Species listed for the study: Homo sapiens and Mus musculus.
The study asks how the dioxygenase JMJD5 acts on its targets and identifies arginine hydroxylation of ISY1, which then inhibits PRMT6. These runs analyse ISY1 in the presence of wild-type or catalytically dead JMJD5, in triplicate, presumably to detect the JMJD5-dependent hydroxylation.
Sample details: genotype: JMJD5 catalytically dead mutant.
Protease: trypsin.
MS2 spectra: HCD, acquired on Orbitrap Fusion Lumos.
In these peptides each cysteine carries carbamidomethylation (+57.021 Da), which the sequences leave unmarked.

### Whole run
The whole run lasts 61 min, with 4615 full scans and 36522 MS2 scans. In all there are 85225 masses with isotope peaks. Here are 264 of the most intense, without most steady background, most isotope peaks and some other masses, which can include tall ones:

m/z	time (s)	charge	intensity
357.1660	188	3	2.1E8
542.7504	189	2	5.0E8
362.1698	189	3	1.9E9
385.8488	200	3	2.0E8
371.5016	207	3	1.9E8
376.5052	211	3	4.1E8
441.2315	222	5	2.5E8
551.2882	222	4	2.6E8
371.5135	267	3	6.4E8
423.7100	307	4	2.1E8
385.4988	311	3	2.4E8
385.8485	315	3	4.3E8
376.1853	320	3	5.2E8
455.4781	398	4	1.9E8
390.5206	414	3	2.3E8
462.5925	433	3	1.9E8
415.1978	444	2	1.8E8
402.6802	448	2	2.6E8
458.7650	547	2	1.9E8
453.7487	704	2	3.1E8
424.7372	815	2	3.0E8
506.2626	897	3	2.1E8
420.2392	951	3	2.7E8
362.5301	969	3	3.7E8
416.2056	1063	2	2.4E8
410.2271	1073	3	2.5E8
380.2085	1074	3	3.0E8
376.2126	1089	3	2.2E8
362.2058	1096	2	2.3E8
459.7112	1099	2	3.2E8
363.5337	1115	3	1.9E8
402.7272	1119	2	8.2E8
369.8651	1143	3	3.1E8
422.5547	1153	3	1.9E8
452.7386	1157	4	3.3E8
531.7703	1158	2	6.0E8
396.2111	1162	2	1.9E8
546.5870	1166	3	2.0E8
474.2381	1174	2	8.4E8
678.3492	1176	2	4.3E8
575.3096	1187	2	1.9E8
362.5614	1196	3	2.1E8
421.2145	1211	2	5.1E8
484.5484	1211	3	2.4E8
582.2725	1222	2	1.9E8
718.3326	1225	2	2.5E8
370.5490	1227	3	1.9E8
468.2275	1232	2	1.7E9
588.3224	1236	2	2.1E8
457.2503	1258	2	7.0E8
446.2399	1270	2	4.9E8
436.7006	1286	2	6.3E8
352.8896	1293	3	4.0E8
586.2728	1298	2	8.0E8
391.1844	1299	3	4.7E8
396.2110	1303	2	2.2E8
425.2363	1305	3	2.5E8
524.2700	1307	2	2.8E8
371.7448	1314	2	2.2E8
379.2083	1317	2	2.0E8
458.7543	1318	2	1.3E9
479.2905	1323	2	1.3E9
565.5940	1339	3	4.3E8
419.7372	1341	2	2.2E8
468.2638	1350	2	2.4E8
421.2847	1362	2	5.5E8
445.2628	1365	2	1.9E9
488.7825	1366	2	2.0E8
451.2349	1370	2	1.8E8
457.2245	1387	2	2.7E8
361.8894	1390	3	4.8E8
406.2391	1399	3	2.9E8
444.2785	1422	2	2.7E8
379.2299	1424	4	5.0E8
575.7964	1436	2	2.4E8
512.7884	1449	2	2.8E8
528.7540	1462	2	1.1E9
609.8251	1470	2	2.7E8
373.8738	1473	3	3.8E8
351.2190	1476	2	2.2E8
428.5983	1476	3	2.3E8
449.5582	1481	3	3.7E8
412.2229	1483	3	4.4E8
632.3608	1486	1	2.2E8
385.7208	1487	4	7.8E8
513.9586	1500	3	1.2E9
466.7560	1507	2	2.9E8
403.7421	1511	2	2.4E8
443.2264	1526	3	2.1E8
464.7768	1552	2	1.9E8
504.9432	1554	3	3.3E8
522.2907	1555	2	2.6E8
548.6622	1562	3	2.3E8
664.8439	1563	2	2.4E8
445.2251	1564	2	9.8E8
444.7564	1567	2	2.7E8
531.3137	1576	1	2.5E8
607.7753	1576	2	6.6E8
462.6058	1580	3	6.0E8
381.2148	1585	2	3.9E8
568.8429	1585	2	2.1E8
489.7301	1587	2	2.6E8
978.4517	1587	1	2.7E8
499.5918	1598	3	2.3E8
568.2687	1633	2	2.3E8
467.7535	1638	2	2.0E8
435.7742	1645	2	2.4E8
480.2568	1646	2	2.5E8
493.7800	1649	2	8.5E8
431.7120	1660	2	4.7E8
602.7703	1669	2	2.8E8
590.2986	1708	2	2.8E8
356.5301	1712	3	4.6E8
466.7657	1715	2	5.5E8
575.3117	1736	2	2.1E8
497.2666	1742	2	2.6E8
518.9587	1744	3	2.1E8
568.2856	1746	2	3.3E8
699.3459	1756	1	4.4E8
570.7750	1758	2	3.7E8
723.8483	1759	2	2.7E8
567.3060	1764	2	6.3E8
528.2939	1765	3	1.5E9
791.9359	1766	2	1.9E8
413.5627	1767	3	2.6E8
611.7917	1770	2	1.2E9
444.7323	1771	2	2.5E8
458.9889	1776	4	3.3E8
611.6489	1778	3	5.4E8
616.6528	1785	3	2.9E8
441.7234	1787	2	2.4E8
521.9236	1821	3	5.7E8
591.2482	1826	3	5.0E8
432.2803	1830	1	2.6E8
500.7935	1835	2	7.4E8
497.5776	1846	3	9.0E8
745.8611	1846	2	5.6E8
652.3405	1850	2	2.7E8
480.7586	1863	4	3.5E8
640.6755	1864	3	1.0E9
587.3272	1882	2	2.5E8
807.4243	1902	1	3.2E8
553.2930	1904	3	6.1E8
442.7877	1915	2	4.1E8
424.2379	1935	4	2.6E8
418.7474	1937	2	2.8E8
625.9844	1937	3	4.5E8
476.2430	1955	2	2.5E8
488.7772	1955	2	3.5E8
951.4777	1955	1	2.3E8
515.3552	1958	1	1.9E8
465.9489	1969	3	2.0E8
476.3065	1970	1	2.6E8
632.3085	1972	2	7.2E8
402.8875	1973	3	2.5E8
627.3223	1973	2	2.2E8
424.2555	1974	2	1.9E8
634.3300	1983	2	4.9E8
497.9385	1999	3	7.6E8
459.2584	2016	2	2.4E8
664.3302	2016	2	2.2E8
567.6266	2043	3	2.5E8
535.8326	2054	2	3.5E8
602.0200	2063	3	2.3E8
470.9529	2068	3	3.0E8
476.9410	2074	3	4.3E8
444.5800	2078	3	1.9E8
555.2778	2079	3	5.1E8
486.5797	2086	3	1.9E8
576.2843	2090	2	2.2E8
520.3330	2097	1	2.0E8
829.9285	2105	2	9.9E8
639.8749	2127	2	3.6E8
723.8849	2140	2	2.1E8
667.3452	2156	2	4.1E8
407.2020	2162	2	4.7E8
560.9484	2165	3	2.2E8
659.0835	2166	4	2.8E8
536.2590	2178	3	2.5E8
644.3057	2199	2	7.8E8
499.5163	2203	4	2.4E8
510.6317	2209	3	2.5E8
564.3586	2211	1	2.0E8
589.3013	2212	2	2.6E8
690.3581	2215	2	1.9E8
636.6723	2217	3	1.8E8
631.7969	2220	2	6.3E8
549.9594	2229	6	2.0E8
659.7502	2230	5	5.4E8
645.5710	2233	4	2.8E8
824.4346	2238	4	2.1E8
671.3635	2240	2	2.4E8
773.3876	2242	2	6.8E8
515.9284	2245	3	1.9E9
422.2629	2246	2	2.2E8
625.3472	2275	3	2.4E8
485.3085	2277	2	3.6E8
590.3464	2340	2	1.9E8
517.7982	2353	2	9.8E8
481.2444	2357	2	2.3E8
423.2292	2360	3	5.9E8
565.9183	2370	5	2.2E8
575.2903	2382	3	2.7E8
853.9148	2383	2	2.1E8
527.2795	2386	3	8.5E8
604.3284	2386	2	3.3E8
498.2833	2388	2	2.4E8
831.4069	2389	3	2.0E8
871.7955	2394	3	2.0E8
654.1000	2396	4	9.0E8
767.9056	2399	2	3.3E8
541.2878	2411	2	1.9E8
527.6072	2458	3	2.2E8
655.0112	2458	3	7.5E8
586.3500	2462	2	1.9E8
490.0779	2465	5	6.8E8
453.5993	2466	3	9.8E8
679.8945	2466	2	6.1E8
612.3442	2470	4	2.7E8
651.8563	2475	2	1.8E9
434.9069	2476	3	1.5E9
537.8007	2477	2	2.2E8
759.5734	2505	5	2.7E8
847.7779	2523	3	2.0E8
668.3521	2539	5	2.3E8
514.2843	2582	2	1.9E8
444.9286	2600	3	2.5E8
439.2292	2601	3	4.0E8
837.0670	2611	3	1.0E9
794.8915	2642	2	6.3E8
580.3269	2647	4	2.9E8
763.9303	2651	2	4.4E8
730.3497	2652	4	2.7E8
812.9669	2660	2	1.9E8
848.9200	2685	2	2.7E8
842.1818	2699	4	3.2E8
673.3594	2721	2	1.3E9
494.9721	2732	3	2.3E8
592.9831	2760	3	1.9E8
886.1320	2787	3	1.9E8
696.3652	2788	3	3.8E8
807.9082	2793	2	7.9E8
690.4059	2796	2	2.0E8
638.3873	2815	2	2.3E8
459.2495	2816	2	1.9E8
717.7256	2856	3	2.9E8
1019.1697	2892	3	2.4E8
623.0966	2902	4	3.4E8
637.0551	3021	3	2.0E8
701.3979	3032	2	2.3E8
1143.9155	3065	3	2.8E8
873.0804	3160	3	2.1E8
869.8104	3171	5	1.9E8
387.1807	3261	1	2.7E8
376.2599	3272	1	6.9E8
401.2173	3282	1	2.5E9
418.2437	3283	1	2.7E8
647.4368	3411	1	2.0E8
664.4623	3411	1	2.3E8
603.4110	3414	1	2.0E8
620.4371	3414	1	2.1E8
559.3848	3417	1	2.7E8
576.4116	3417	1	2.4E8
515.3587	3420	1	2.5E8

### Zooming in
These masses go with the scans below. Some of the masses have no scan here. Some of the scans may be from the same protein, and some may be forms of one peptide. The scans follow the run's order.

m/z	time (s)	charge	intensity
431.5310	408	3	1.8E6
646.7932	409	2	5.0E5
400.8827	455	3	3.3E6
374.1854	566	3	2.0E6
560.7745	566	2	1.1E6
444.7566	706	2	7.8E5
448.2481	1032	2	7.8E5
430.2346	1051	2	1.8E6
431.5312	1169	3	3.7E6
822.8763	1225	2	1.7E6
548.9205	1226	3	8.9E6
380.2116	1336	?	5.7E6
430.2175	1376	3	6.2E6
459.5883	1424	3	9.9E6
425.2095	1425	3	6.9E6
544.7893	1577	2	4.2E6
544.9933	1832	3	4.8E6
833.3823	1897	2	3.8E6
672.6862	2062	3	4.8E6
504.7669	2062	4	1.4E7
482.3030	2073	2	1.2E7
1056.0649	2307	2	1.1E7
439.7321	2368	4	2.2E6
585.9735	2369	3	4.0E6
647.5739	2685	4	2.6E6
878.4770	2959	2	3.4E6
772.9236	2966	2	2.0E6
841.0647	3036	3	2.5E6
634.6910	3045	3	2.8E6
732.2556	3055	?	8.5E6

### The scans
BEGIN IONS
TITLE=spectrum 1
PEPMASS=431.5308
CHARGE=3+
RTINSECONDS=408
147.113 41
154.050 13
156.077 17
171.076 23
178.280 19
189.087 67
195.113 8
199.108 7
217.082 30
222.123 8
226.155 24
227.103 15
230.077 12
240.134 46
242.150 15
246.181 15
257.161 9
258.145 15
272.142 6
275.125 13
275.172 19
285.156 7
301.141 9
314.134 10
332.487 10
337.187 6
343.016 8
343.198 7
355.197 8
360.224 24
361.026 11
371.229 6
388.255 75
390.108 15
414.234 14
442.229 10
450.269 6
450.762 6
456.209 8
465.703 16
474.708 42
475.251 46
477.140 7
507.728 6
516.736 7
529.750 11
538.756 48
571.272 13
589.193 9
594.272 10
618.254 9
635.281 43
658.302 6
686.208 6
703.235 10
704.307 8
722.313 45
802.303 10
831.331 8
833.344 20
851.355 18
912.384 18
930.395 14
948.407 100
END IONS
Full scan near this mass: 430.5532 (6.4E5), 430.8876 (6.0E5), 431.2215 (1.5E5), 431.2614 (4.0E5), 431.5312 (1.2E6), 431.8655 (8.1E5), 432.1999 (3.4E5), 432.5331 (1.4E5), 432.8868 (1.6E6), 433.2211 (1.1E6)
Candidate: SEKPESCDNVK (prob. 0.99)
Protein: Kinesin-like protein KIF3A (KIF3A, Q9Y496)
Fragment matches: 147.113 (y1), 189.087 (a2), 199.108 (PE-CO internal), 217.082 (b2), 226.155 (KP internal), 227.103 (PE internal), 230.077 (DN internal), 240.134 (EK-H2O internal), 246.181 (y2), 258.145 (EK internal), 314.134 (PES internal), 337.187 (EKP-H2O internal), 343.198 (y3-NH3), 355.197 (EKP internal), 360.224 (y3), 390.108 (CDN internal), 414.234 (a4), 442.229 (b4), 465.703 (y8-H2O^2+), 474.708 (y8^2+), 475.251 (y4), 477.140 (SCDN internal), 529.750 (y9-H2O^2+), 538.756 (y9^2+), 571.272 (b5), 589.193 (PESCD internal), 594.272 (y10-H2O^2+), 618.254 (y5-NH3), 635.281 (y5), 658.302 (b6), 703.235 (PESCDN internal), 704.307 (y6-H2O), 722.313 (y6), 833.344 (y7-H2O), 851.355 (y7), 930.395 (y8-H2O), 948.407 (y8)

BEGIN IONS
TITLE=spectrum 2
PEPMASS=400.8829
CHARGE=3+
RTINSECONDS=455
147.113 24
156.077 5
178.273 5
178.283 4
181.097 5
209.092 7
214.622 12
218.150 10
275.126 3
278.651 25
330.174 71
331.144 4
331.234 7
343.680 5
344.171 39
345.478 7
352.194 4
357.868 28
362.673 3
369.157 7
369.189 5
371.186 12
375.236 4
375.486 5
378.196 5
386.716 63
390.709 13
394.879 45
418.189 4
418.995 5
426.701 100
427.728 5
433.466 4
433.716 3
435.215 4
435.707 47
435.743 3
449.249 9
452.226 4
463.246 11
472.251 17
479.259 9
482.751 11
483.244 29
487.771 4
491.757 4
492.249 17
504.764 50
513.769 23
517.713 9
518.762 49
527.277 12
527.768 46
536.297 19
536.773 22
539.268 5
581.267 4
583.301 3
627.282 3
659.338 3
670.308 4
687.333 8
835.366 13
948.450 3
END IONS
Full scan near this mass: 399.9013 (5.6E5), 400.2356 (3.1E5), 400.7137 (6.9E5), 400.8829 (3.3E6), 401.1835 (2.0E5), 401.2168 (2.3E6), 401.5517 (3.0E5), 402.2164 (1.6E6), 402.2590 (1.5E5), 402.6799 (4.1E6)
Candidate: EPSRERDIAK (prob. 0.99)
Protein: THO complex subunit 2 (THOC2, Q8NI27)
Fragment matches: 147.113 (y1), 209.092 (b2-H2O), 218.150 (y2), 331.234 (y3), 357.868 (y9^3+), 369.189 (b6-H2O^2+), 378.196 (b6^2+), 394.879 (p-H2O^3+), 426.701 (b7-H2O^2+), 435.707 (b7^2+), 435.743 (y7-NH3^2+), 452.226 (b4-H2O), 479.259 (y8-NH3^2+), 483.244 (b8-H2O^2+), 487.771 (y8^2+), 492.249 (b8^2+), 518.762 (b9-H2O^2+), 527.768 (b9^2+), 536.297 (y9^2+), 581.267 (b5-H2O)

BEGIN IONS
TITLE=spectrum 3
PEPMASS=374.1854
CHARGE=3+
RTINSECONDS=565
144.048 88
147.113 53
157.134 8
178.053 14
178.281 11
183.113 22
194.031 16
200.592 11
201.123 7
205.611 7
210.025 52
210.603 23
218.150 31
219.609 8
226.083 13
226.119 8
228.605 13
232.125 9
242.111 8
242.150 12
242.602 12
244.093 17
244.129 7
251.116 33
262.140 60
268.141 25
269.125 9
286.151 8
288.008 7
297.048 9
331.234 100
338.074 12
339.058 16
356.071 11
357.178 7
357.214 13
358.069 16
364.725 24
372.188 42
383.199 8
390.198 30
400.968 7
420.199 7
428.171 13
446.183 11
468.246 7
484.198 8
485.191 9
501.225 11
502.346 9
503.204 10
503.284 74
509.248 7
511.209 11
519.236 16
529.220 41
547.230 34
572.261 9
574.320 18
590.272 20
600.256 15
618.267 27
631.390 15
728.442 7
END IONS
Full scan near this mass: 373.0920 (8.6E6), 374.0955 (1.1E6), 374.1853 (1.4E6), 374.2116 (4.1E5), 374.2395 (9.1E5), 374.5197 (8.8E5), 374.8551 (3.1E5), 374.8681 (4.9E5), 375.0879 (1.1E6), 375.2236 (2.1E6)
Candidate: ERCTALQDK (prob. 0.99)
Protein: THO complex subunit 2 (THOC2, Q8NI27)
Fragment matches: 147.113 (y1), 244.129 (y2-H2O), 262.140 (y2), 268.141 (b2-H2O), 269.125 (b2-NH3), 286.151 (b2), 357.178 (b6-H2O^2+), 372.188 (y3-H2O), 390.198 (y3), 428.171 (b3-H2O), 446.183 (b3), 503.284 (y4), 519.236 (a4), 529.220 (b4-H2O), 547.230 (b4), 574.320 (y5), 590.272 (a5), 600.256 (b5-H2O), 618.267 (b5)

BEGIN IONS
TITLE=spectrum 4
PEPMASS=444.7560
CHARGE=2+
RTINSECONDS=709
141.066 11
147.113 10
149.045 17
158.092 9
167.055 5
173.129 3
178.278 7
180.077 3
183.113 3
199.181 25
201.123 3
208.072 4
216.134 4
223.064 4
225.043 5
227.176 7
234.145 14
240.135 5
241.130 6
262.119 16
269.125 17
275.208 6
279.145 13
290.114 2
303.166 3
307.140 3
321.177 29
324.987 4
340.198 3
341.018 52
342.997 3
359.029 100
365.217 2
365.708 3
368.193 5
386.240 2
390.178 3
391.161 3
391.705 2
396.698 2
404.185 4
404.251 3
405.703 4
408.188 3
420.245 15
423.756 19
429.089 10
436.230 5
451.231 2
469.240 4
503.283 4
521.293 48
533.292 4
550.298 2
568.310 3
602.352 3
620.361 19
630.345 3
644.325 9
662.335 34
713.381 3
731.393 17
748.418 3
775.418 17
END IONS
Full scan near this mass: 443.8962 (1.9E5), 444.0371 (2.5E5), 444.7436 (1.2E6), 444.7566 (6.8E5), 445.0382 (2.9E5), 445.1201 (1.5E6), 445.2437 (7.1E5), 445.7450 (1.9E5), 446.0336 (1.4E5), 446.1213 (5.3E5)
Candidate: LLEEEKK (prob. 0.90); else LIEADISK (prob. 0.10)
The fragments do not clearly separate these candidates.
Protein: THO complex subunit 2 (THOC2, Q8NI27) (or a close relative)
Fragment matches (first sequence): 147.113 (y1), 199.181 (a2), 227.176 (b2), 275.208 (y2), 386.240 (y3-H2O), 404.251 (y3), 533.292 (y4), 644.325 (y5-H2O), 662.335 (y5), 775.418 (y6)

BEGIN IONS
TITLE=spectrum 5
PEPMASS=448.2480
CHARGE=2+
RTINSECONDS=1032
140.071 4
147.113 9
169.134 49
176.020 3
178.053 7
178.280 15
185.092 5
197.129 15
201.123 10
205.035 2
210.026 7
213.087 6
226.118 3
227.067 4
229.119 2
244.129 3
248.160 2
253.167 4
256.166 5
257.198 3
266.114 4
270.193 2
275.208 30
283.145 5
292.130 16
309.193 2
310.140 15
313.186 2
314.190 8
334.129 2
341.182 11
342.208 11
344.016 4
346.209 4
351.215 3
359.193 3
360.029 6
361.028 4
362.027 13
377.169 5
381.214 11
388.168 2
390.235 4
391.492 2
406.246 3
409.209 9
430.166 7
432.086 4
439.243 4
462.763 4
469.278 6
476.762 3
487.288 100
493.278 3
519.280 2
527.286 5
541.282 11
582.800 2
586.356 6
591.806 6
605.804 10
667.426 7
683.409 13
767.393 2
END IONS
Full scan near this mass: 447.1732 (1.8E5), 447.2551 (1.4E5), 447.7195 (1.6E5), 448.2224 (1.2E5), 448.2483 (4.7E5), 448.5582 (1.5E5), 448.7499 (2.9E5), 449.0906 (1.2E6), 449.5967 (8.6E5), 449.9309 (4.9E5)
Candidate: (-17.03)-QTPVPDKK (prob. 0.99)
Protein: Kinesin-like protein KIF3A (KIF3A, Q9Y496)
Fragment matches: 147.113 (y1), 169.134 (PV-CO internal), 185.092 (a2), 197.129 (PV internal), 213.087 (b2), 244.129 (DK internal), 257.198 (y2-H2O), 275.208 (y2), 292.130 (b3-H2O), 310.140 (b3), 341.182 (PDK internal), 342.208 (y6^2+), 381.214 (a4), 390.235 (y3), 409.209 (b4), 439.243 (p-H2O^2+), 469.278 (y4-H2O), 487.288 (y4), 586.356 (y5), 683.409 (y6)

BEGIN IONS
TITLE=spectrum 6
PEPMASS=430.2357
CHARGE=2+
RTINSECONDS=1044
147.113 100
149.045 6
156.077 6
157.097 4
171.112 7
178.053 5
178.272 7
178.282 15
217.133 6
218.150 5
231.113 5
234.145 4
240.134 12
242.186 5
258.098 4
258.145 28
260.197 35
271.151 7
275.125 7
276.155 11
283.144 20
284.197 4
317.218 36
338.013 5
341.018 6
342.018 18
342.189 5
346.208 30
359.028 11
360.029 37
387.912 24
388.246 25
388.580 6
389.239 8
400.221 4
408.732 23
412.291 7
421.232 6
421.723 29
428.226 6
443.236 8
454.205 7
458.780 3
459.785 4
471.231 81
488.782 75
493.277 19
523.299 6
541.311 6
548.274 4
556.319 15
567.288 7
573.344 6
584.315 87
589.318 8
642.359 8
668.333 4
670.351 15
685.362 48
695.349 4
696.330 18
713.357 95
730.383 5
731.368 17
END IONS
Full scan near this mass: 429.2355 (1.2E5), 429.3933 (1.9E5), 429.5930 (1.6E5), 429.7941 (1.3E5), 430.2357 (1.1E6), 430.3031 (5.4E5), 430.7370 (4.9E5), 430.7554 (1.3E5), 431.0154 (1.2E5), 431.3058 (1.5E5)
Candidate: (+43.01)-ARAELEK (prob. 0.80)
Protein: Kinesin-like protein KIF3A (KIF3A, Q9Y496) (or a close relative), if the peptide is right
Fragment matches: 147.113 (y1), 258.145 (y2-H2O), 271.151 (b2), 276.155 (y2), 342.189 (b3), 389.239 (y3), 421.232 (p-H2O^2+), 421.723 (p-NH3^2+), 443.236 (a4), 454.205 (b4-NH3), 471.231 (b4), 556.319 (a5), 567.288 (b5-NH3), 584.315 (b5), 589.318 (y5), 685.362 (a6), 695.349 (b6-H2O), 696.330 (b6-NH3), 713.357 (b6)

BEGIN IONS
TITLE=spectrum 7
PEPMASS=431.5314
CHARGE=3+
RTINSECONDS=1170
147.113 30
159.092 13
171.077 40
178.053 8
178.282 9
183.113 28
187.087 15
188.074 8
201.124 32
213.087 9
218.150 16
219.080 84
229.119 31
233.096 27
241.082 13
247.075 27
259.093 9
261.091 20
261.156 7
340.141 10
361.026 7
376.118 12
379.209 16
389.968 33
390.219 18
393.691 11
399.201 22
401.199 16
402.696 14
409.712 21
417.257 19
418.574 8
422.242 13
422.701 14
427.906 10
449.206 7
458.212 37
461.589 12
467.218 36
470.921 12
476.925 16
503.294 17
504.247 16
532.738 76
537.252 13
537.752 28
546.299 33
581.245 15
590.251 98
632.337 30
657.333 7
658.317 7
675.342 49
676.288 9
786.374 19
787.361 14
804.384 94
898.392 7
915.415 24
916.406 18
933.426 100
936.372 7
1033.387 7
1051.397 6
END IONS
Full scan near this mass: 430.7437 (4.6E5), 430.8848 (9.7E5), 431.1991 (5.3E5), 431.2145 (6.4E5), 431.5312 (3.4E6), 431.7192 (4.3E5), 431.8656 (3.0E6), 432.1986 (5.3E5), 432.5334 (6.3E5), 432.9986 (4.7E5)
Candidate: LDMEEEERNK (prob. 0.99)
Protein: Kinesin-like protein KIF3A (KIF3A, Q9Y496)
Fragment matches: 147.113 (y1), 201.124 (a2), 219.080 (DM-CO internal), 229.119 (b2), 233.096 (ME-CO internal), 241.082 (EE-H2O internal), 247.075 (DM internal), 259.093 (EE internal), 261.091 (ME internal), 261.156 (y2), 376.118 (DME internal), 393.691 (y6-H2O^2+), 402.696 (y6^2+), 417.257 (y3), 458.212 (y7-H2O^2+), 467.218 (y7^2+), 532.738 (y8^2+), 546.299 (y4), 581.245 (y9-H2O^2+), 590.251 (y9^2+), 657.333 (y5-H2O), 658.317 (y5-NH3), 675.342 (y5), 786.374 (y6-H2O), 787.361 (y6-NH3), 804.384 (y6), 915.415 (y7-H2O), 916.406 (y7-NH3), 933.426 (y7)

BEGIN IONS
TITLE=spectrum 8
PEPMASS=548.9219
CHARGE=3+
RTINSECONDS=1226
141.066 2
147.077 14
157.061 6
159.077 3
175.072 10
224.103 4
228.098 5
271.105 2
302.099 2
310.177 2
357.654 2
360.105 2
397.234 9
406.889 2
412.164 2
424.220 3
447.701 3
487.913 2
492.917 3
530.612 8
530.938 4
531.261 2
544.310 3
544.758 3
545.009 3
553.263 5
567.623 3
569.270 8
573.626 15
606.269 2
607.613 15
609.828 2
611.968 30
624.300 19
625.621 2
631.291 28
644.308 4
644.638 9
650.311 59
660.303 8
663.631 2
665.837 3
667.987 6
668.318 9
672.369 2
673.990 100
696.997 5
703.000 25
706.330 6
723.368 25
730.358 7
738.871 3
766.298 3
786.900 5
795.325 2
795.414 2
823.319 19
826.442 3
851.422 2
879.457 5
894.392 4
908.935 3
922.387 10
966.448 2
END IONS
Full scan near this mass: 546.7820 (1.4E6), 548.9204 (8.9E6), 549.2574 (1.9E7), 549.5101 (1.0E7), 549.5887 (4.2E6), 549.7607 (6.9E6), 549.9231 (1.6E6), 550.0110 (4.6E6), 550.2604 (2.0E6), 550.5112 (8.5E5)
Candidate: TRCTSCGVVAENYK (prob. 0.99)
Protein: NAD-dependent protein deacylase sirtuin-5, mitochondrial (SIRT5, Q9NXA8)
Fragment matches: 147.077 (y2-NH3^2+), 310.177 (y2), 412.164 (b7^2+), 424.220 (y3), 553.263 (y4), 606.269 (b5), 624.300 (y5), 723.368 (y6), 766.298 (b6), 795.325 (a7), 823.319 (b7), 879.457 (y8), 894.392 (a8), 922.387 (b8)

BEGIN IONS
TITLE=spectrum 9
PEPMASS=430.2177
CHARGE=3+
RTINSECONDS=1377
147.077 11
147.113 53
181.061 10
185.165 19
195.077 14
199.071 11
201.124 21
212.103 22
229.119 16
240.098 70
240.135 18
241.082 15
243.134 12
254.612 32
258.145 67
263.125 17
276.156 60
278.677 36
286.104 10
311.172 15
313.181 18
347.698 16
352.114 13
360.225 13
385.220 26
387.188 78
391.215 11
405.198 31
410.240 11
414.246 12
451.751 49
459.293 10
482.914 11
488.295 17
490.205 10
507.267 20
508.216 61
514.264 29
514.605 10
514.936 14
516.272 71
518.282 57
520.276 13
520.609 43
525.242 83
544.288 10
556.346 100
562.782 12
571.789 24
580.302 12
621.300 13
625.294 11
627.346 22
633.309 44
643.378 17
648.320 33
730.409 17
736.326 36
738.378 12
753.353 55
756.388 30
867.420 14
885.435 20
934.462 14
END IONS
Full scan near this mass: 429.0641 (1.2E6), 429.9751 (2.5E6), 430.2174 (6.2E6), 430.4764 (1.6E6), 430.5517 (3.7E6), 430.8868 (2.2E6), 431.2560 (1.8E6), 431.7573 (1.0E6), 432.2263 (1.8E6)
Candidate: EQERLDIEEK (prob. 0.99)
Protein: Kinesin-like protein KIF3A (KIF3A, Q9Y496)
Fragment matches: 147.113 (y1), 201.124 (LD-CO internal), 229.119 (LD internal), 240.098 (b2-H2O), 241.082 (b2-NH3), 243.134 (IE internal), 258.145 (y2-H2O), 263.125 (b4-H2O^2+), 276.156 (y2), 385.220 (RLD internal), 387.188 (y3-H2O), 405.198 (y3), 451.751 (y7^2+), 507.267 (y8-H2O^2+), 514.264 (ERLD internal), 516.272 (y8^2+), 518.282 (y4), 525.242 (b4-H2O), 571.789 (y9-NH3^2+), 580.302 (y9^2+), 633.309 (y5), 753.353 (b6-H2O), 867.420 (b7-NH3)

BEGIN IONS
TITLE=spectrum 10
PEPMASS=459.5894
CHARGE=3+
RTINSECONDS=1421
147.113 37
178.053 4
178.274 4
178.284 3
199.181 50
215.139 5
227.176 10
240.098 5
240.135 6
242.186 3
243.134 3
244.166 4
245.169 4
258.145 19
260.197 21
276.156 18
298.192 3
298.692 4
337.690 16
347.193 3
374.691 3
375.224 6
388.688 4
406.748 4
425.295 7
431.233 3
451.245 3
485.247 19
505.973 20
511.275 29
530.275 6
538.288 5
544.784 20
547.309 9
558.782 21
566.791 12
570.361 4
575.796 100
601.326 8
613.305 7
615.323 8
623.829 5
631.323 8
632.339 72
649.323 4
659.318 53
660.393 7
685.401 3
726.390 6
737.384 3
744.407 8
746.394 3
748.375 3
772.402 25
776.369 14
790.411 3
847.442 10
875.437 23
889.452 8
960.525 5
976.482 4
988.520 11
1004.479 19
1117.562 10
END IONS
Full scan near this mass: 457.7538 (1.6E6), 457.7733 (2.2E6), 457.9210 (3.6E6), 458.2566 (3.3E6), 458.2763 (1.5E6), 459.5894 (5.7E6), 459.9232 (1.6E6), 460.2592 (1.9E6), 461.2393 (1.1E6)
Candidate: LLEQRAQYVEK (prob. 0.99)
Protein: RNA polymerase-associated protein CTR9 homolog (CTR9, Q6PD62)
Fragment matches: 147.113 (y1), 199.181 (a2), 215.139 (LE-CO internal), 227.176 (b2), 243.134 (LE internal), 258.145 (y2-H2O), 276.156 (y2), 375.224 (y3), 485.247 (EQRA internal), 511.275 (y8^2+), 538.288 (y4), 566.791 (y9-H2O^2+), 575.796 (y9^2+), 623.829 (y10-NH3^2+), 632.339 (y10^2+), 649.323 (y5-NH3), 737.384 (y6)

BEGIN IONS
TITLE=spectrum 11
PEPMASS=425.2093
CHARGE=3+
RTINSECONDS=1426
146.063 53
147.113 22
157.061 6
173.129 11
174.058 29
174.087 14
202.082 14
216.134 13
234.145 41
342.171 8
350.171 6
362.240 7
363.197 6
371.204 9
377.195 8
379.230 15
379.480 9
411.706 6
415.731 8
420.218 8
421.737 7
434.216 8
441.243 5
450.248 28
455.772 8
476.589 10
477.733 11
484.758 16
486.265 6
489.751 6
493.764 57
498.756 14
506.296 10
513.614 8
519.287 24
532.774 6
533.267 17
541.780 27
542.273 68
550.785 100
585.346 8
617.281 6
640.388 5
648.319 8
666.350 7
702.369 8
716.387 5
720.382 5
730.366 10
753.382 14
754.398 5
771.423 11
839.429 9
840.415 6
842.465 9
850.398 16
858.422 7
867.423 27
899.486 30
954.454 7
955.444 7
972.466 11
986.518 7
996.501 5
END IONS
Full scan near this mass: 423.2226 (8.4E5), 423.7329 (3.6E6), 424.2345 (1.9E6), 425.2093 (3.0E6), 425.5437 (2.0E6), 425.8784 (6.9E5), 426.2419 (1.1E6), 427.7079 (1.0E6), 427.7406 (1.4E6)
Candidate: (+42.01)-MNSGAMRIHSK (prob. 0.99)
Protein: Protein DBF4 homolog A (DBF4, Q9UBU7)
Fragment matches: 146.063 (a1), 147.113 (y1), 174.058 (b1), 174.087 (NS-CO internal), 202.082 (NS internal), 216.134 (y2-H2O), 234.145 (y2), 371.204 (y3), 421.737 (y7^2+), 441.243 (y8-H2O^2+), 450.248 (y8^2+), 484.758 (y9-H2O^2+), 493.764 (y9^2+), 541.780 (y10-H2O^2+), 542.273 (y10-NH3^2+), 550.785 (y10^2+), 640.388 (y5), 754.398 (y6-NH3), 771.423 (y6), 842.465 (y7), 899.486 (y8), 986.518 (y9)

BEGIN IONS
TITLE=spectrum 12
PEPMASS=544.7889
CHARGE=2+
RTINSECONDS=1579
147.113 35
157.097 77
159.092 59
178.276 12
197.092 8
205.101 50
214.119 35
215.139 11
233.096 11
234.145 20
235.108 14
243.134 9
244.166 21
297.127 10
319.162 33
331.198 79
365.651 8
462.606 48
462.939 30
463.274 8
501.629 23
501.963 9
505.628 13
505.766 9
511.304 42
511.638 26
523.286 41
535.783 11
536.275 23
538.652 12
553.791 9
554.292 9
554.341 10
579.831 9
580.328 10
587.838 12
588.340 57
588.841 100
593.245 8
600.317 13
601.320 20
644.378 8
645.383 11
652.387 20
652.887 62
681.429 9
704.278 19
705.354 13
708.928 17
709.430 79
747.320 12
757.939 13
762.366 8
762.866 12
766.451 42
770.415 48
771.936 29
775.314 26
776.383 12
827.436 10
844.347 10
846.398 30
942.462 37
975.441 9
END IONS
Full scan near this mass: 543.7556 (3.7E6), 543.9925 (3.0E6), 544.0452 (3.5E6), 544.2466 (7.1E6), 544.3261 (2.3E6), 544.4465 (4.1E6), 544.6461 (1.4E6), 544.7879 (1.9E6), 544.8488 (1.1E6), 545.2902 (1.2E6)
Candidate: (+43.01)-LRIQTDGDK (prob. 0.45)
Protein: Protein DBF4 homolog A (DBF4, Q9UBU7), if the peptide is right
Fragment matches: 147.113 (y1), 157.097 (b1), 319.162 (y3), 535.783 (p-H2O^2+), 536.275 (p-NH3^2+), 554.341 (b4), 770.415 (b6), 776.383 (y7), 827.436 (b7), 942.462 (b8)

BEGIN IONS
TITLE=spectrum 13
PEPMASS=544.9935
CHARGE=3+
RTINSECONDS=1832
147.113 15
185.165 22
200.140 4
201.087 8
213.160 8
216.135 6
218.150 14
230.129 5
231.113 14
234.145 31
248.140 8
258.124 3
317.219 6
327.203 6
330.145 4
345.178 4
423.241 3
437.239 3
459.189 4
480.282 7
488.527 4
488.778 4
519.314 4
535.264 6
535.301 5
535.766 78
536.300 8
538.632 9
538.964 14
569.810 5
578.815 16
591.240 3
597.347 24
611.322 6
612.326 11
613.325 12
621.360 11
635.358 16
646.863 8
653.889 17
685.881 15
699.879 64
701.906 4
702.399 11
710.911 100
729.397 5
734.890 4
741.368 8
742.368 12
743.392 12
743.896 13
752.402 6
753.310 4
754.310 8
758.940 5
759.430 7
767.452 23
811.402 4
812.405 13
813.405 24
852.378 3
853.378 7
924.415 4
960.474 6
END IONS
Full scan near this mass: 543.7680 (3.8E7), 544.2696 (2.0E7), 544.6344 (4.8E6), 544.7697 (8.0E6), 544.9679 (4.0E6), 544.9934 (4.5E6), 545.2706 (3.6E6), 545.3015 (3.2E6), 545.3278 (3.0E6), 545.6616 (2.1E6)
Candidate: VLNLGQALERRVHK (prob. 0.90)
Protein: THO complex subunit 2 (THOC2, Q8NI27)
Fragment matches: 147.113 (y1), 185.165 (a2), 213.160 (b2), 327.203 (b3), 480.282 (b5-NH3), 597.347 (y10^2+), 653.889 (y11^2+), 701.906 (y12-H2O^2+), 702.399 (y12-NH3^2+), 710.911 (y12^2+), 758.940 (y13-NH3^2+), 767.452 (y13^2+)

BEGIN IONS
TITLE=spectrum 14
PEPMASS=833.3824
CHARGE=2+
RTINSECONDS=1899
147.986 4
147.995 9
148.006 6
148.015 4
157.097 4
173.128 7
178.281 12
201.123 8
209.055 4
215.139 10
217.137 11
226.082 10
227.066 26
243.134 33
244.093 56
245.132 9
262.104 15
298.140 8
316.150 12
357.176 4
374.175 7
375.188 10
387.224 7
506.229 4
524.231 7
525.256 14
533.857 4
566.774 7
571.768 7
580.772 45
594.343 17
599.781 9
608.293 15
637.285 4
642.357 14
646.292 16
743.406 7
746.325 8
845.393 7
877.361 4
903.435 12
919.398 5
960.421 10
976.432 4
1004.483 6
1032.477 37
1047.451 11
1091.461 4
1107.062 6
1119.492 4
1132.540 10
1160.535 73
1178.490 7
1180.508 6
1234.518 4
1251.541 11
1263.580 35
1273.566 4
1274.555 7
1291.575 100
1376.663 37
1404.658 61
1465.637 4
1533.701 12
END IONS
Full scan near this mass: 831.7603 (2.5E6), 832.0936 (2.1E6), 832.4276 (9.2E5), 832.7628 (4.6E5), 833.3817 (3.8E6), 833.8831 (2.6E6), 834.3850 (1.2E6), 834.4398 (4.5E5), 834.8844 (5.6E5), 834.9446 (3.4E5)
Candidate: LSDVARTCEQMLEN (prob. 0.50); else ISDVARTCEQMLEN (prob. 0.50)
Mass alone cannot separate the I and L versions.
Protein: Mediator of RNA polymerase II transcription subunit 11 (MED11, Q9P086)
Fragment matches (first sequence): 173.128 (a2), 201.123 (b2), 215.139 (LE-CO internal), 217.137 (ML-CO internal), 243.134 (LE internal), 244.093 (y2-H2O), 245.132 (ML internal), 262.104 (y2), 298.140 (b3-H2O), 316.150 (b3), 357.176 (y3-H2O), 374.175 (MLE internal), 375.188 (y3), 506.229 (y4), 571.768 (b10-H2O^2+), 580.772 (b10^2+), 637.285 (b11-H2O^2+), 642.357 (b6), 646.292 (b11^2+), 743.406 (b7), 903.435 (b8), 1004.483 (a9), 1032.477 (b9), 1132.540 (a10), 1160.535 (b10), 1180.508 (y9), 1234.518 (y10-NH3), 1251.541 (y10), 1263.580 (a11), 1273.566 (b11-H2O), 1274.555 (b11-NH3), 1291.575 (b11), 1376.663 (a12), 1404.658 (b12), 1465.637 (y12), 1533.701 (b13)

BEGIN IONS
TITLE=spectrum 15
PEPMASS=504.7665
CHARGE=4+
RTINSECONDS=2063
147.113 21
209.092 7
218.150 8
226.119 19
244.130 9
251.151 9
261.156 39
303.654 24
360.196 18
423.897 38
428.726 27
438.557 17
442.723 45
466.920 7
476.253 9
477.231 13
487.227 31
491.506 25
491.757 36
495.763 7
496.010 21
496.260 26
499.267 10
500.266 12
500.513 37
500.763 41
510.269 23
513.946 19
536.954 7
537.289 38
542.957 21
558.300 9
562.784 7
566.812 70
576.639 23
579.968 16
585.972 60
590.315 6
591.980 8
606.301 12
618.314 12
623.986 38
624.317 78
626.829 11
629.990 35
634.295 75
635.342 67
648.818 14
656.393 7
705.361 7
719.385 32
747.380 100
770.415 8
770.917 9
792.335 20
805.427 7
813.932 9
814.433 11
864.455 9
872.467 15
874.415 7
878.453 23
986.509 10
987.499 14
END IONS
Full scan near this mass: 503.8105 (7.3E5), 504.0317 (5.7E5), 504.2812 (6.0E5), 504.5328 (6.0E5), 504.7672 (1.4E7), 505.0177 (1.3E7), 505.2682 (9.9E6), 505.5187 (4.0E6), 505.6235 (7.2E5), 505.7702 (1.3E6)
Candidate: SGRGEFLHLCRILSENK (prob. 0.99)
Protein: THO complex subunit 2 (THOC2, Q8NI27)
Fragment matches: 147.113 (y1), 244.130 (y2-NH3), 251.151 (LH internal), 261.156 (y2), 423.897 (y10^3+), 438.557 (b11^3+), 442.723 (b8^2+), 476.253 (b12^3+), 477.231 (y4), 487.227 (b5), 499.267 (b9^2+), 500.266 (p-H2O^4+), 500.513 (p-NH3^4+), 500.763 (p-NH3^4+ iso1), 510.269 (y8^2+), 513.946 (b13^3+), 542.957 (b14^3+), 558.300 (y9-NH3^2+), 566.812 (y9^2+), 585.972 (b15^3+), 590.315 (y5), 606.301 (a6), 623.986 (b16^3+), 624.317 (b16^3+ iso1), 626.829 (y10-NH3^2+), 634.295 (b6), 635.342 (y10^2+), 648.818 (b11-NH3^2+), 705.361 (b12-NH3^2+), 719.385 (a7), 747.380 (b7), 770.415 (b13^2+), 770.917 (b13^2+ iso1), 813.932 (b14^2+), 814.433 (b14^2+ iso1), 878.453 (b15^2+)

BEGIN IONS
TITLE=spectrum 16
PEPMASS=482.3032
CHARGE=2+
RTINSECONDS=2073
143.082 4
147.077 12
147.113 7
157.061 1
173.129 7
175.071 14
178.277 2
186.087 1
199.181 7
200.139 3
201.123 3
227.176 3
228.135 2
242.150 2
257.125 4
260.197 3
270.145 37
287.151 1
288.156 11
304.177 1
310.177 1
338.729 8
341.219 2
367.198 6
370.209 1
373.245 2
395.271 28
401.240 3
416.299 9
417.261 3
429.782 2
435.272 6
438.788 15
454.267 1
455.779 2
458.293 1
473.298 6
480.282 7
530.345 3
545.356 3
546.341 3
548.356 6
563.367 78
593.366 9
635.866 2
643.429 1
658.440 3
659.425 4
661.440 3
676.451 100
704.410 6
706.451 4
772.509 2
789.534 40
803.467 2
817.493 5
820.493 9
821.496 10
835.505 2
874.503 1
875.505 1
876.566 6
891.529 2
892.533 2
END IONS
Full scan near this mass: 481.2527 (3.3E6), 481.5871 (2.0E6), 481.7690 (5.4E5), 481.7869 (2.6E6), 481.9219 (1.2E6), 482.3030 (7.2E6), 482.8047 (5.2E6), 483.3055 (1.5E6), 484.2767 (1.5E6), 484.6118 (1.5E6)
Candidate: SSLLFRLK (prob. 0.99)
Protein: RNA uridylyltransferase (Tut4, A2A8R7, Mus musculus)
Fragment matches: 147.077 (a2), 147.113 (y1), 157.061 (b2-H2O), 173.129 (SL-CO internal), 175.071 (b2), 199.181 (LL-CO internal), 201.123 (SL internal), 227.176 (LL internal), 260.197 (y2), 270.145 (b3-H2O), 288.156 (b3), 304.177 (FR internal), 338.729 (y5^2+), 373.245 (a4), 395.271 (y6^2+), 401.240 (b4), 416.299 (y3), 417.261 (LFR internal), 429.782 (y7-H2O^2+), 438.788 (y7^2+), 473.298 (p-H2O^2+), 530.345 (LLFR internal), 545.356 (y4-H2O), 546.341 (y4-NH3), 563.367 (y4), 659.425 (y5-NH3), 676.451 (y5), 704.410 (b6), 772.509 (y6-NH3), 789.534 (y6), 817.493 (b7), 876.566 (y7)

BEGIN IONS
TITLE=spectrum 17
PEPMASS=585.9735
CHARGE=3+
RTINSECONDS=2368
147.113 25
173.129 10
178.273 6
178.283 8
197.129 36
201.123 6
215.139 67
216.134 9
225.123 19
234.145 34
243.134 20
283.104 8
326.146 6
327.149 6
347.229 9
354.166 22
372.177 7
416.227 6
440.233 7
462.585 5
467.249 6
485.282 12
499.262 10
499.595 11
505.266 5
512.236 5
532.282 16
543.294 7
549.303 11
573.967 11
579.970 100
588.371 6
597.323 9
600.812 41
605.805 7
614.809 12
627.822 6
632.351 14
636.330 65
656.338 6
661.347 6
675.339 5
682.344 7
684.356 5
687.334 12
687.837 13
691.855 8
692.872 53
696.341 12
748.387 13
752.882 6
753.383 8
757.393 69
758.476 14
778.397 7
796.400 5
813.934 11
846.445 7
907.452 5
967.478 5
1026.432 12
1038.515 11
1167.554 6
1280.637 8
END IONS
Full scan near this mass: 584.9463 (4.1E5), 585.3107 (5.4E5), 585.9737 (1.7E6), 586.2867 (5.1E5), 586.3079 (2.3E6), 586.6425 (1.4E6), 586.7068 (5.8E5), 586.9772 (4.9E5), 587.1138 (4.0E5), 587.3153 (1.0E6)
Candidate: ELELAHRYFSYLSK (prob. 0.99)
Protein: RNA polymerase-associated protein CTR9 homolog (CTR9, Q6PD62)
Fragment matches: 147.113 (y1), 173.129 (LS-CO internal), 201.123 (LS internal), 215.139 (a2), 216.134 (y2-H2O), 225.123 (b2-H2O), 234.145 (y2), 243.134 (b2), 347.229 (y3), 354.166 (b3-H2O), 372.177 (b3), 416.227 (b7-H2O^2+), 467.249 (b4-H2O), 505.266 (y12^3+), 532.282 (y8^2+), 579.970 (p-H2O^3+), 597.323 (y5), 600.812 (y9^2+), 614.809 (b10-H2O^2+), 627.822 (y10-NH3^2+), 636.330 (y10^2+), 675.339 (b6-H2O), 684.356 (y11-NH3^2+), 692.872 (y11^2+), 696.341 (b11-H2O^2+), 748.387 (y12-H2O^2+), 752.882 (b12-H2O^2+), 753.383 (b12-H2O^2+ iso1), 757.393 (y12^2+), 796.400 (b13-H2O^2+), 813.934 (y13^2+), 907.452 (y7)

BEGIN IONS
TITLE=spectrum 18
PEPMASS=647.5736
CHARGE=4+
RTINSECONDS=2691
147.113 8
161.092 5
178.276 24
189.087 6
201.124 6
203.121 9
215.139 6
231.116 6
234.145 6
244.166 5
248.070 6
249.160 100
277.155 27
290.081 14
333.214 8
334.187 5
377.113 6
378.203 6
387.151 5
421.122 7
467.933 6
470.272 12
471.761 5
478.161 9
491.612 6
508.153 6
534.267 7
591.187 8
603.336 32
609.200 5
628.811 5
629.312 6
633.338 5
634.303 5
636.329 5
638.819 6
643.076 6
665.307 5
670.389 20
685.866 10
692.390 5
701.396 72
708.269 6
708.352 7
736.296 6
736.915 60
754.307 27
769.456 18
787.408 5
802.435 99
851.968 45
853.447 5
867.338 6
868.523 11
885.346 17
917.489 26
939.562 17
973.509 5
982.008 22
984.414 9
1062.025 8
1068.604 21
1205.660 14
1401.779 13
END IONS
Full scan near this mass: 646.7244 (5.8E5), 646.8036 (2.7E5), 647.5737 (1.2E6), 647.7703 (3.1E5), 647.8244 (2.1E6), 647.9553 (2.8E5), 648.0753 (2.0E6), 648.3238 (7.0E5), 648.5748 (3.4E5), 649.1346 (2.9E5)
Candidate: YITSCEMVMAPVHEAVVSLHVSK (prob. 0.99)
Protein: THO complex subunit 2 (THOC2, Q8NI27)
Fragment matches: 147.113 (y1), 161.092 (TS-CO internal), 189.087 (TS internal), 201.124 (SL internal), 203.121 (MV-CO internal), 215.139 (IT internal), 231.116 (MV internal), 234.145 (y2), 248.070 (SC internal), 249.160 (a2), 277.155 (b2), 290.081 (CE internal), 333.214 (y3), 334.187 (PVH internal), 377.113 (SCE internal), 378.203 (b3), 421.122 (CEM internal), 467.933 (y13^3+), 470.272 (y4), 478.161 (TSCE internal), 491.612 (y14^3+), 508.153 (SCEM internal), 534.267 (PVHEA internal), 603.336 (y11^2+), 633.338 (PVHEAV internal), 643.076 (p-H2O^4+), 670.389 (y6), 692.390 (y13-H2O^2+), 701.396 (y13^2+), 708.352 (y19^3+), 736.296 (b6-H2O), 736.915 (y14^2+), 754.307 (b6), 769.456 (y7), 802.435 (y15^2+), 851.968 (y16^2+), 867.338 (b7-H2O), 868.523 (y8), 885.346 (b7), 917.489 (y17^2+), 939.562 (y9), 982.008 (y18^2+), 984.414 (b8), 1062.025 (y19^2+), 1068.604 (y10), 1205.660 (y11), 1401.779 (y13)

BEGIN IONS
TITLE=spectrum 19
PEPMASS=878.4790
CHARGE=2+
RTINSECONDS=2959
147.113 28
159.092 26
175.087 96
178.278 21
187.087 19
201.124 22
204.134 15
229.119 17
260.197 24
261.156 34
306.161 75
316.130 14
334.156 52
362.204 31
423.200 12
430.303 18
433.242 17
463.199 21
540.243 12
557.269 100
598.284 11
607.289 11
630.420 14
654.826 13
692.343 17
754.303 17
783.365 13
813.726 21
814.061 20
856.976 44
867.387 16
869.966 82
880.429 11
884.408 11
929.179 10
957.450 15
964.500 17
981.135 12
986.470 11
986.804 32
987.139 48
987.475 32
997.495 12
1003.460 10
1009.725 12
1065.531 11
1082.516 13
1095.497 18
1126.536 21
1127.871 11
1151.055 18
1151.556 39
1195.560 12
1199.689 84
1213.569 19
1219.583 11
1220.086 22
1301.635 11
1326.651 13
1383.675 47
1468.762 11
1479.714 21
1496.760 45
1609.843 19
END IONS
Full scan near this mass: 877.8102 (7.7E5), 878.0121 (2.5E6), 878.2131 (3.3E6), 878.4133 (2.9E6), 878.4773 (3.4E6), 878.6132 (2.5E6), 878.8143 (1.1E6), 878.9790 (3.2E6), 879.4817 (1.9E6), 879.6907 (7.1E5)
Candidate: (+43.01)-ERLDPETLESLGLIK (prob. 0.25)
Protein: THO complex subunit 2 (THOC2, Q8NI27), if the peptide is right
Fragment matches: 147.113 (y1), 201.124 (SL internal), 229.119 (LD internal), 260.197 (y2), 430.303 (y4), 540.243 (b4-NH3), 557.269 (b4), 598.284 (b10-H2O^2+), 607.289 (b10^2+), 630.420 (y6), 654.826 (b11-H2O^2+), 692.343 (b12^2+), 783.365 (b6), 867.387 (b7-NH3), 869.966 (p-NH3^2+), 884.408 (b7), 997.495 (b8), 1126.536 (b9), 1195.560 (b10-H2O), 1199.689 (y11), 1213.569 (b10), 1326.651 (b11), 1383.675 (b12), 1468.762 (a13), 1496.760 (b13), 1609.843 (b14)

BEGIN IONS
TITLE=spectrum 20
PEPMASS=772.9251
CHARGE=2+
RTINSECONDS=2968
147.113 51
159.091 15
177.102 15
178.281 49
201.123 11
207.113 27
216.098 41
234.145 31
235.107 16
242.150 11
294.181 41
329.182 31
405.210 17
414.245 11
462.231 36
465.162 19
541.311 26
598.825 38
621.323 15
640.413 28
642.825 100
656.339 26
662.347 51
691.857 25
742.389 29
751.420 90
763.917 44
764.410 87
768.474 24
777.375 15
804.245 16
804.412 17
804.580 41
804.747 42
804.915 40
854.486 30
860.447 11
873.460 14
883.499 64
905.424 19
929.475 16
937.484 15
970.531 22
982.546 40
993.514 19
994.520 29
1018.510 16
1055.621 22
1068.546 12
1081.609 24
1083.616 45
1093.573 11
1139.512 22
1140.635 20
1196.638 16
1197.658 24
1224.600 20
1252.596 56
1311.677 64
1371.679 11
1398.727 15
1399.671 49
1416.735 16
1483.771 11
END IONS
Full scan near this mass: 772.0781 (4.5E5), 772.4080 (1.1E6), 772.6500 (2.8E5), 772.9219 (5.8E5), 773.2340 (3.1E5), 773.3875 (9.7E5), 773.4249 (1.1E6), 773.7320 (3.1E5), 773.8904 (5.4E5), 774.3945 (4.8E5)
Candidate: (+43.01)-LTRLLQDSLGGNSK (prob. 0.70)
Protein: Kinesin-like protein KIF3A (KIF3A, Q9Y496), if the peptide is right
Fragment matches: 147.113 (y1), 234.145 (y2), 405.210 (y4), 414.245 (b3), 462.231 (y5), 640.413 (b5), 662.347 (y7), 763.917 (p-H2O^2+), 764.410 (p-NH3^2+), 768.474 (b6), 777.375 (y8), 883.499 (b7), 905.424 (y9), 970.531 (b8), 1018.510 (y10), 1055.621 (a9), 1083.616 (b9), 1140.635 (b10), 1197.658 (b11), 1398.727 (b13)

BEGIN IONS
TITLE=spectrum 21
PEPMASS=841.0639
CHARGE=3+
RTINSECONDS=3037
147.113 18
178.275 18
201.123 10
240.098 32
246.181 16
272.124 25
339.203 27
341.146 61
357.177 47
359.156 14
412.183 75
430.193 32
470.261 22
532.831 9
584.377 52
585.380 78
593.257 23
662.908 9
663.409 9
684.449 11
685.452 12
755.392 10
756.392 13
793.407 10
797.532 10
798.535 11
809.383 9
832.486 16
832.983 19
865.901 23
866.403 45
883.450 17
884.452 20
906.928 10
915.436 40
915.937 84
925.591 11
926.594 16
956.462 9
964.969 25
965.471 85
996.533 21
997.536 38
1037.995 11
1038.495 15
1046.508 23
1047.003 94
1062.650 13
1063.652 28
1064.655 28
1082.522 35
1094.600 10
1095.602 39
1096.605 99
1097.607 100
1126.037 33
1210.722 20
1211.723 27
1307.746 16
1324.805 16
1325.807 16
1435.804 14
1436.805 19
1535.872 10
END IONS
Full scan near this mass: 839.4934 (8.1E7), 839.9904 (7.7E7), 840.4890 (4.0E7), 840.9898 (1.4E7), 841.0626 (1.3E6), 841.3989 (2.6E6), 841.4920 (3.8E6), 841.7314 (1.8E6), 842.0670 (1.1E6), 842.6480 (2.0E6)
Candidate: (+43.01)-DLSAYVVNNADDMDRIMTLGHK (prob. 0.35)
Protein: Kinesin-like protein KIF3A (KIF3A, Q9Y496), if the peptide is right
Fragment matches: 147.113 (y1), 272.124 (b2), 341.146 (b3-H2O), 359.156 (b3), 412.183 (b4-H2O), 430.193 (b4), 593.257 (b5), 865.901 (y15^2+), 866.403 (y15^2+ iso1), 906.928 (y16-NH3^2+), 915.436 (y16^2+), 915.937 (y16^2+ iso1), 956.462 (y17-NH3^2+), 964.969 (y17^2+), 1037.995 (y18-NH3^2+), 1038.495 (y18-NH3^2+ iso1), 1046.508 (y18^2+)

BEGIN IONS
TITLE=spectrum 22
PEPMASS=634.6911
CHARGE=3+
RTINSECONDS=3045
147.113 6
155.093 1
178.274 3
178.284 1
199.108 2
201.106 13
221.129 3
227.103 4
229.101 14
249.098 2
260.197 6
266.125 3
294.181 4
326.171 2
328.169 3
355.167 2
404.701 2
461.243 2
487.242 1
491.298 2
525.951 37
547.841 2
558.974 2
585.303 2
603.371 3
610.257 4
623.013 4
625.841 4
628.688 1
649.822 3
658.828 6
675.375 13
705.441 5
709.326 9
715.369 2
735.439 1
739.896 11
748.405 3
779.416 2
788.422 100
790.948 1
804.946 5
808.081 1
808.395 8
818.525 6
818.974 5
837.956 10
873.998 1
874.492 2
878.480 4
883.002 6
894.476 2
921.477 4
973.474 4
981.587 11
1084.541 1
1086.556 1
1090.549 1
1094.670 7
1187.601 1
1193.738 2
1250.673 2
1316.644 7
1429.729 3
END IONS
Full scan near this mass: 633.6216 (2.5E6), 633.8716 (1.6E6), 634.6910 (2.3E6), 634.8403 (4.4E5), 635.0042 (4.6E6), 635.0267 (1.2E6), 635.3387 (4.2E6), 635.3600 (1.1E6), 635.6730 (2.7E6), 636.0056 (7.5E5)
Candidate: HQNTEVVLYLARALFK (prob. 0.99)
Protein: RNA polymerase-associated protein CTR9 homolog (CTR9, Q6PD62)
Fragment matches: 147.113 (y1), 249.098 (b2-NH3), 266.125 (b2), 294.181 (y2), 355.167 (b6^2+), 404.701 (b7^2+), 461.243 (b8^2+), 491.298 (y8^2+), 547.841 (y9^2+), 610.257 (b5), 628.688 (p-H2O^3+), 705.441 (y6), 709.326 (b6), 739.896 (b13-NH3^2+), 748.405 (b13^2+), 804.946 (b14^2+), 808.395 (b7), 818.525 (y7), 818.974 (y14^2+), 873.998 (y15-H2O^2+), 874.492 (y15-NH3^2+), 878.480 (b15^2+), 883.002 (y15^2+), 921.477 (b8), 981.587 (y8), 1084.541 (b9), 1094.670 (y9), 1193.738 (y10)

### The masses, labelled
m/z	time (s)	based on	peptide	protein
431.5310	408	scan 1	SEKPESCDNVK	KIF3A
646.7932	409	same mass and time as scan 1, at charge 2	SEKPESCDNVK	KIF3A
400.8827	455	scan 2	EPSRERDIAK	THOC2
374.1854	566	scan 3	ERCTALQDK	THOC2
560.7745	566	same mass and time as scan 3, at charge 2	ERCTALQDK	THOC2
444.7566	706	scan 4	LLEEEKK	THOC2 (or a close relative)
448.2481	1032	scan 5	(-17.03)-QTPVPDKK	KIF3A
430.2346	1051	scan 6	(+43.01)-ARAELEK (uncertain)	KIF3A (or a close relative), if the peptide is right
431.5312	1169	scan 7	LDMEEEERNK	KIF3A
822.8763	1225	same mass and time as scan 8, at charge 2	TRCTSCGVVAENYK	SIRT5
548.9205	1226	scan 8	TRCTSCGVVAENYK	SIRT5
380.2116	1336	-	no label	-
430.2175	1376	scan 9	EQERLDIEEK	KIF3A
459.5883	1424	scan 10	LLEQRAQYVEK	CTR9
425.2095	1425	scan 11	(+42.01)-MNSGAMRIHSK	DBF4
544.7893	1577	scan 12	(+43.01)-LRIQTDGDK (only a guess)	DBF4, if the peptide is right
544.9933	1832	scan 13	VLNLGQALERRVHK	THOC2
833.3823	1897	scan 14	LSDVARTCEQMLEN (I or L uncertain)	MED11
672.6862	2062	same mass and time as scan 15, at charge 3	SGRGEFLHLCRILSENK	THOC2
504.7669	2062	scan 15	SGRGEFLHLCRILSENK	THOC2
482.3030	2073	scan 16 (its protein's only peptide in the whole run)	SSLLFRLK	Tut4 (rests on one peptide)
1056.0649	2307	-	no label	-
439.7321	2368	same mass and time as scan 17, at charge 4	ELELAHRYFSYLSK	CTR9
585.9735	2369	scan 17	ELELAHRYFSYLSK	CTR9
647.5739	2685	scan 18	YITSCEMVMAPVHEAVVSLHVSK	THOC2
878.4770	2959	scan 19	(+43.01)-ERLDPETLESLGLIK (only a guess)	THOC2, if the peptide is right
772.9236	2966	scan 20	(+43.01)-LTRLLQDSLGGNSK (uncertain)	KIF3A, if the peptide is right
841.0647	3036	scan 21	(+43.01)-DLSAYVVNNADDMDRIMTLGHK (only a guess)	KIF3A, if the peptide is right
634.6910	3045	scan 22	HQNTEVVLYLARALFK	CTR9
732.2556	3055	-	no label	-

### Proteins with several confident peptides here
- Scans 1, 5, 7 and 9: 4 peptides of Kinesin-like protein KIF3A (KIF3A, Q9Y496). These scans cover residues 6-16, 437-446, 522-531 and 632-639 of its 699 residues. Scans 6, 20 and 21 may belong here too.
- Scans 2, 3, 4, 13, 15 and 18: 6 peptides of THO complex subunit 2 (THOC2, Q8NI27). These scans cover residues 19-35, 849-871, 929-944, 1137-1150 and 1362-1371 of its 1593 residues. 1 of the peptides could also come from a close relative. Scan 19 may belong here too.
- Scans 10, 17 and 22: 3 peptides of RNA polymerase-associated protein CTR9 homolog (CTR9, Q6PD62). These scans cover residues 714-729, 785-798 and 874-884 of its 1173 residues.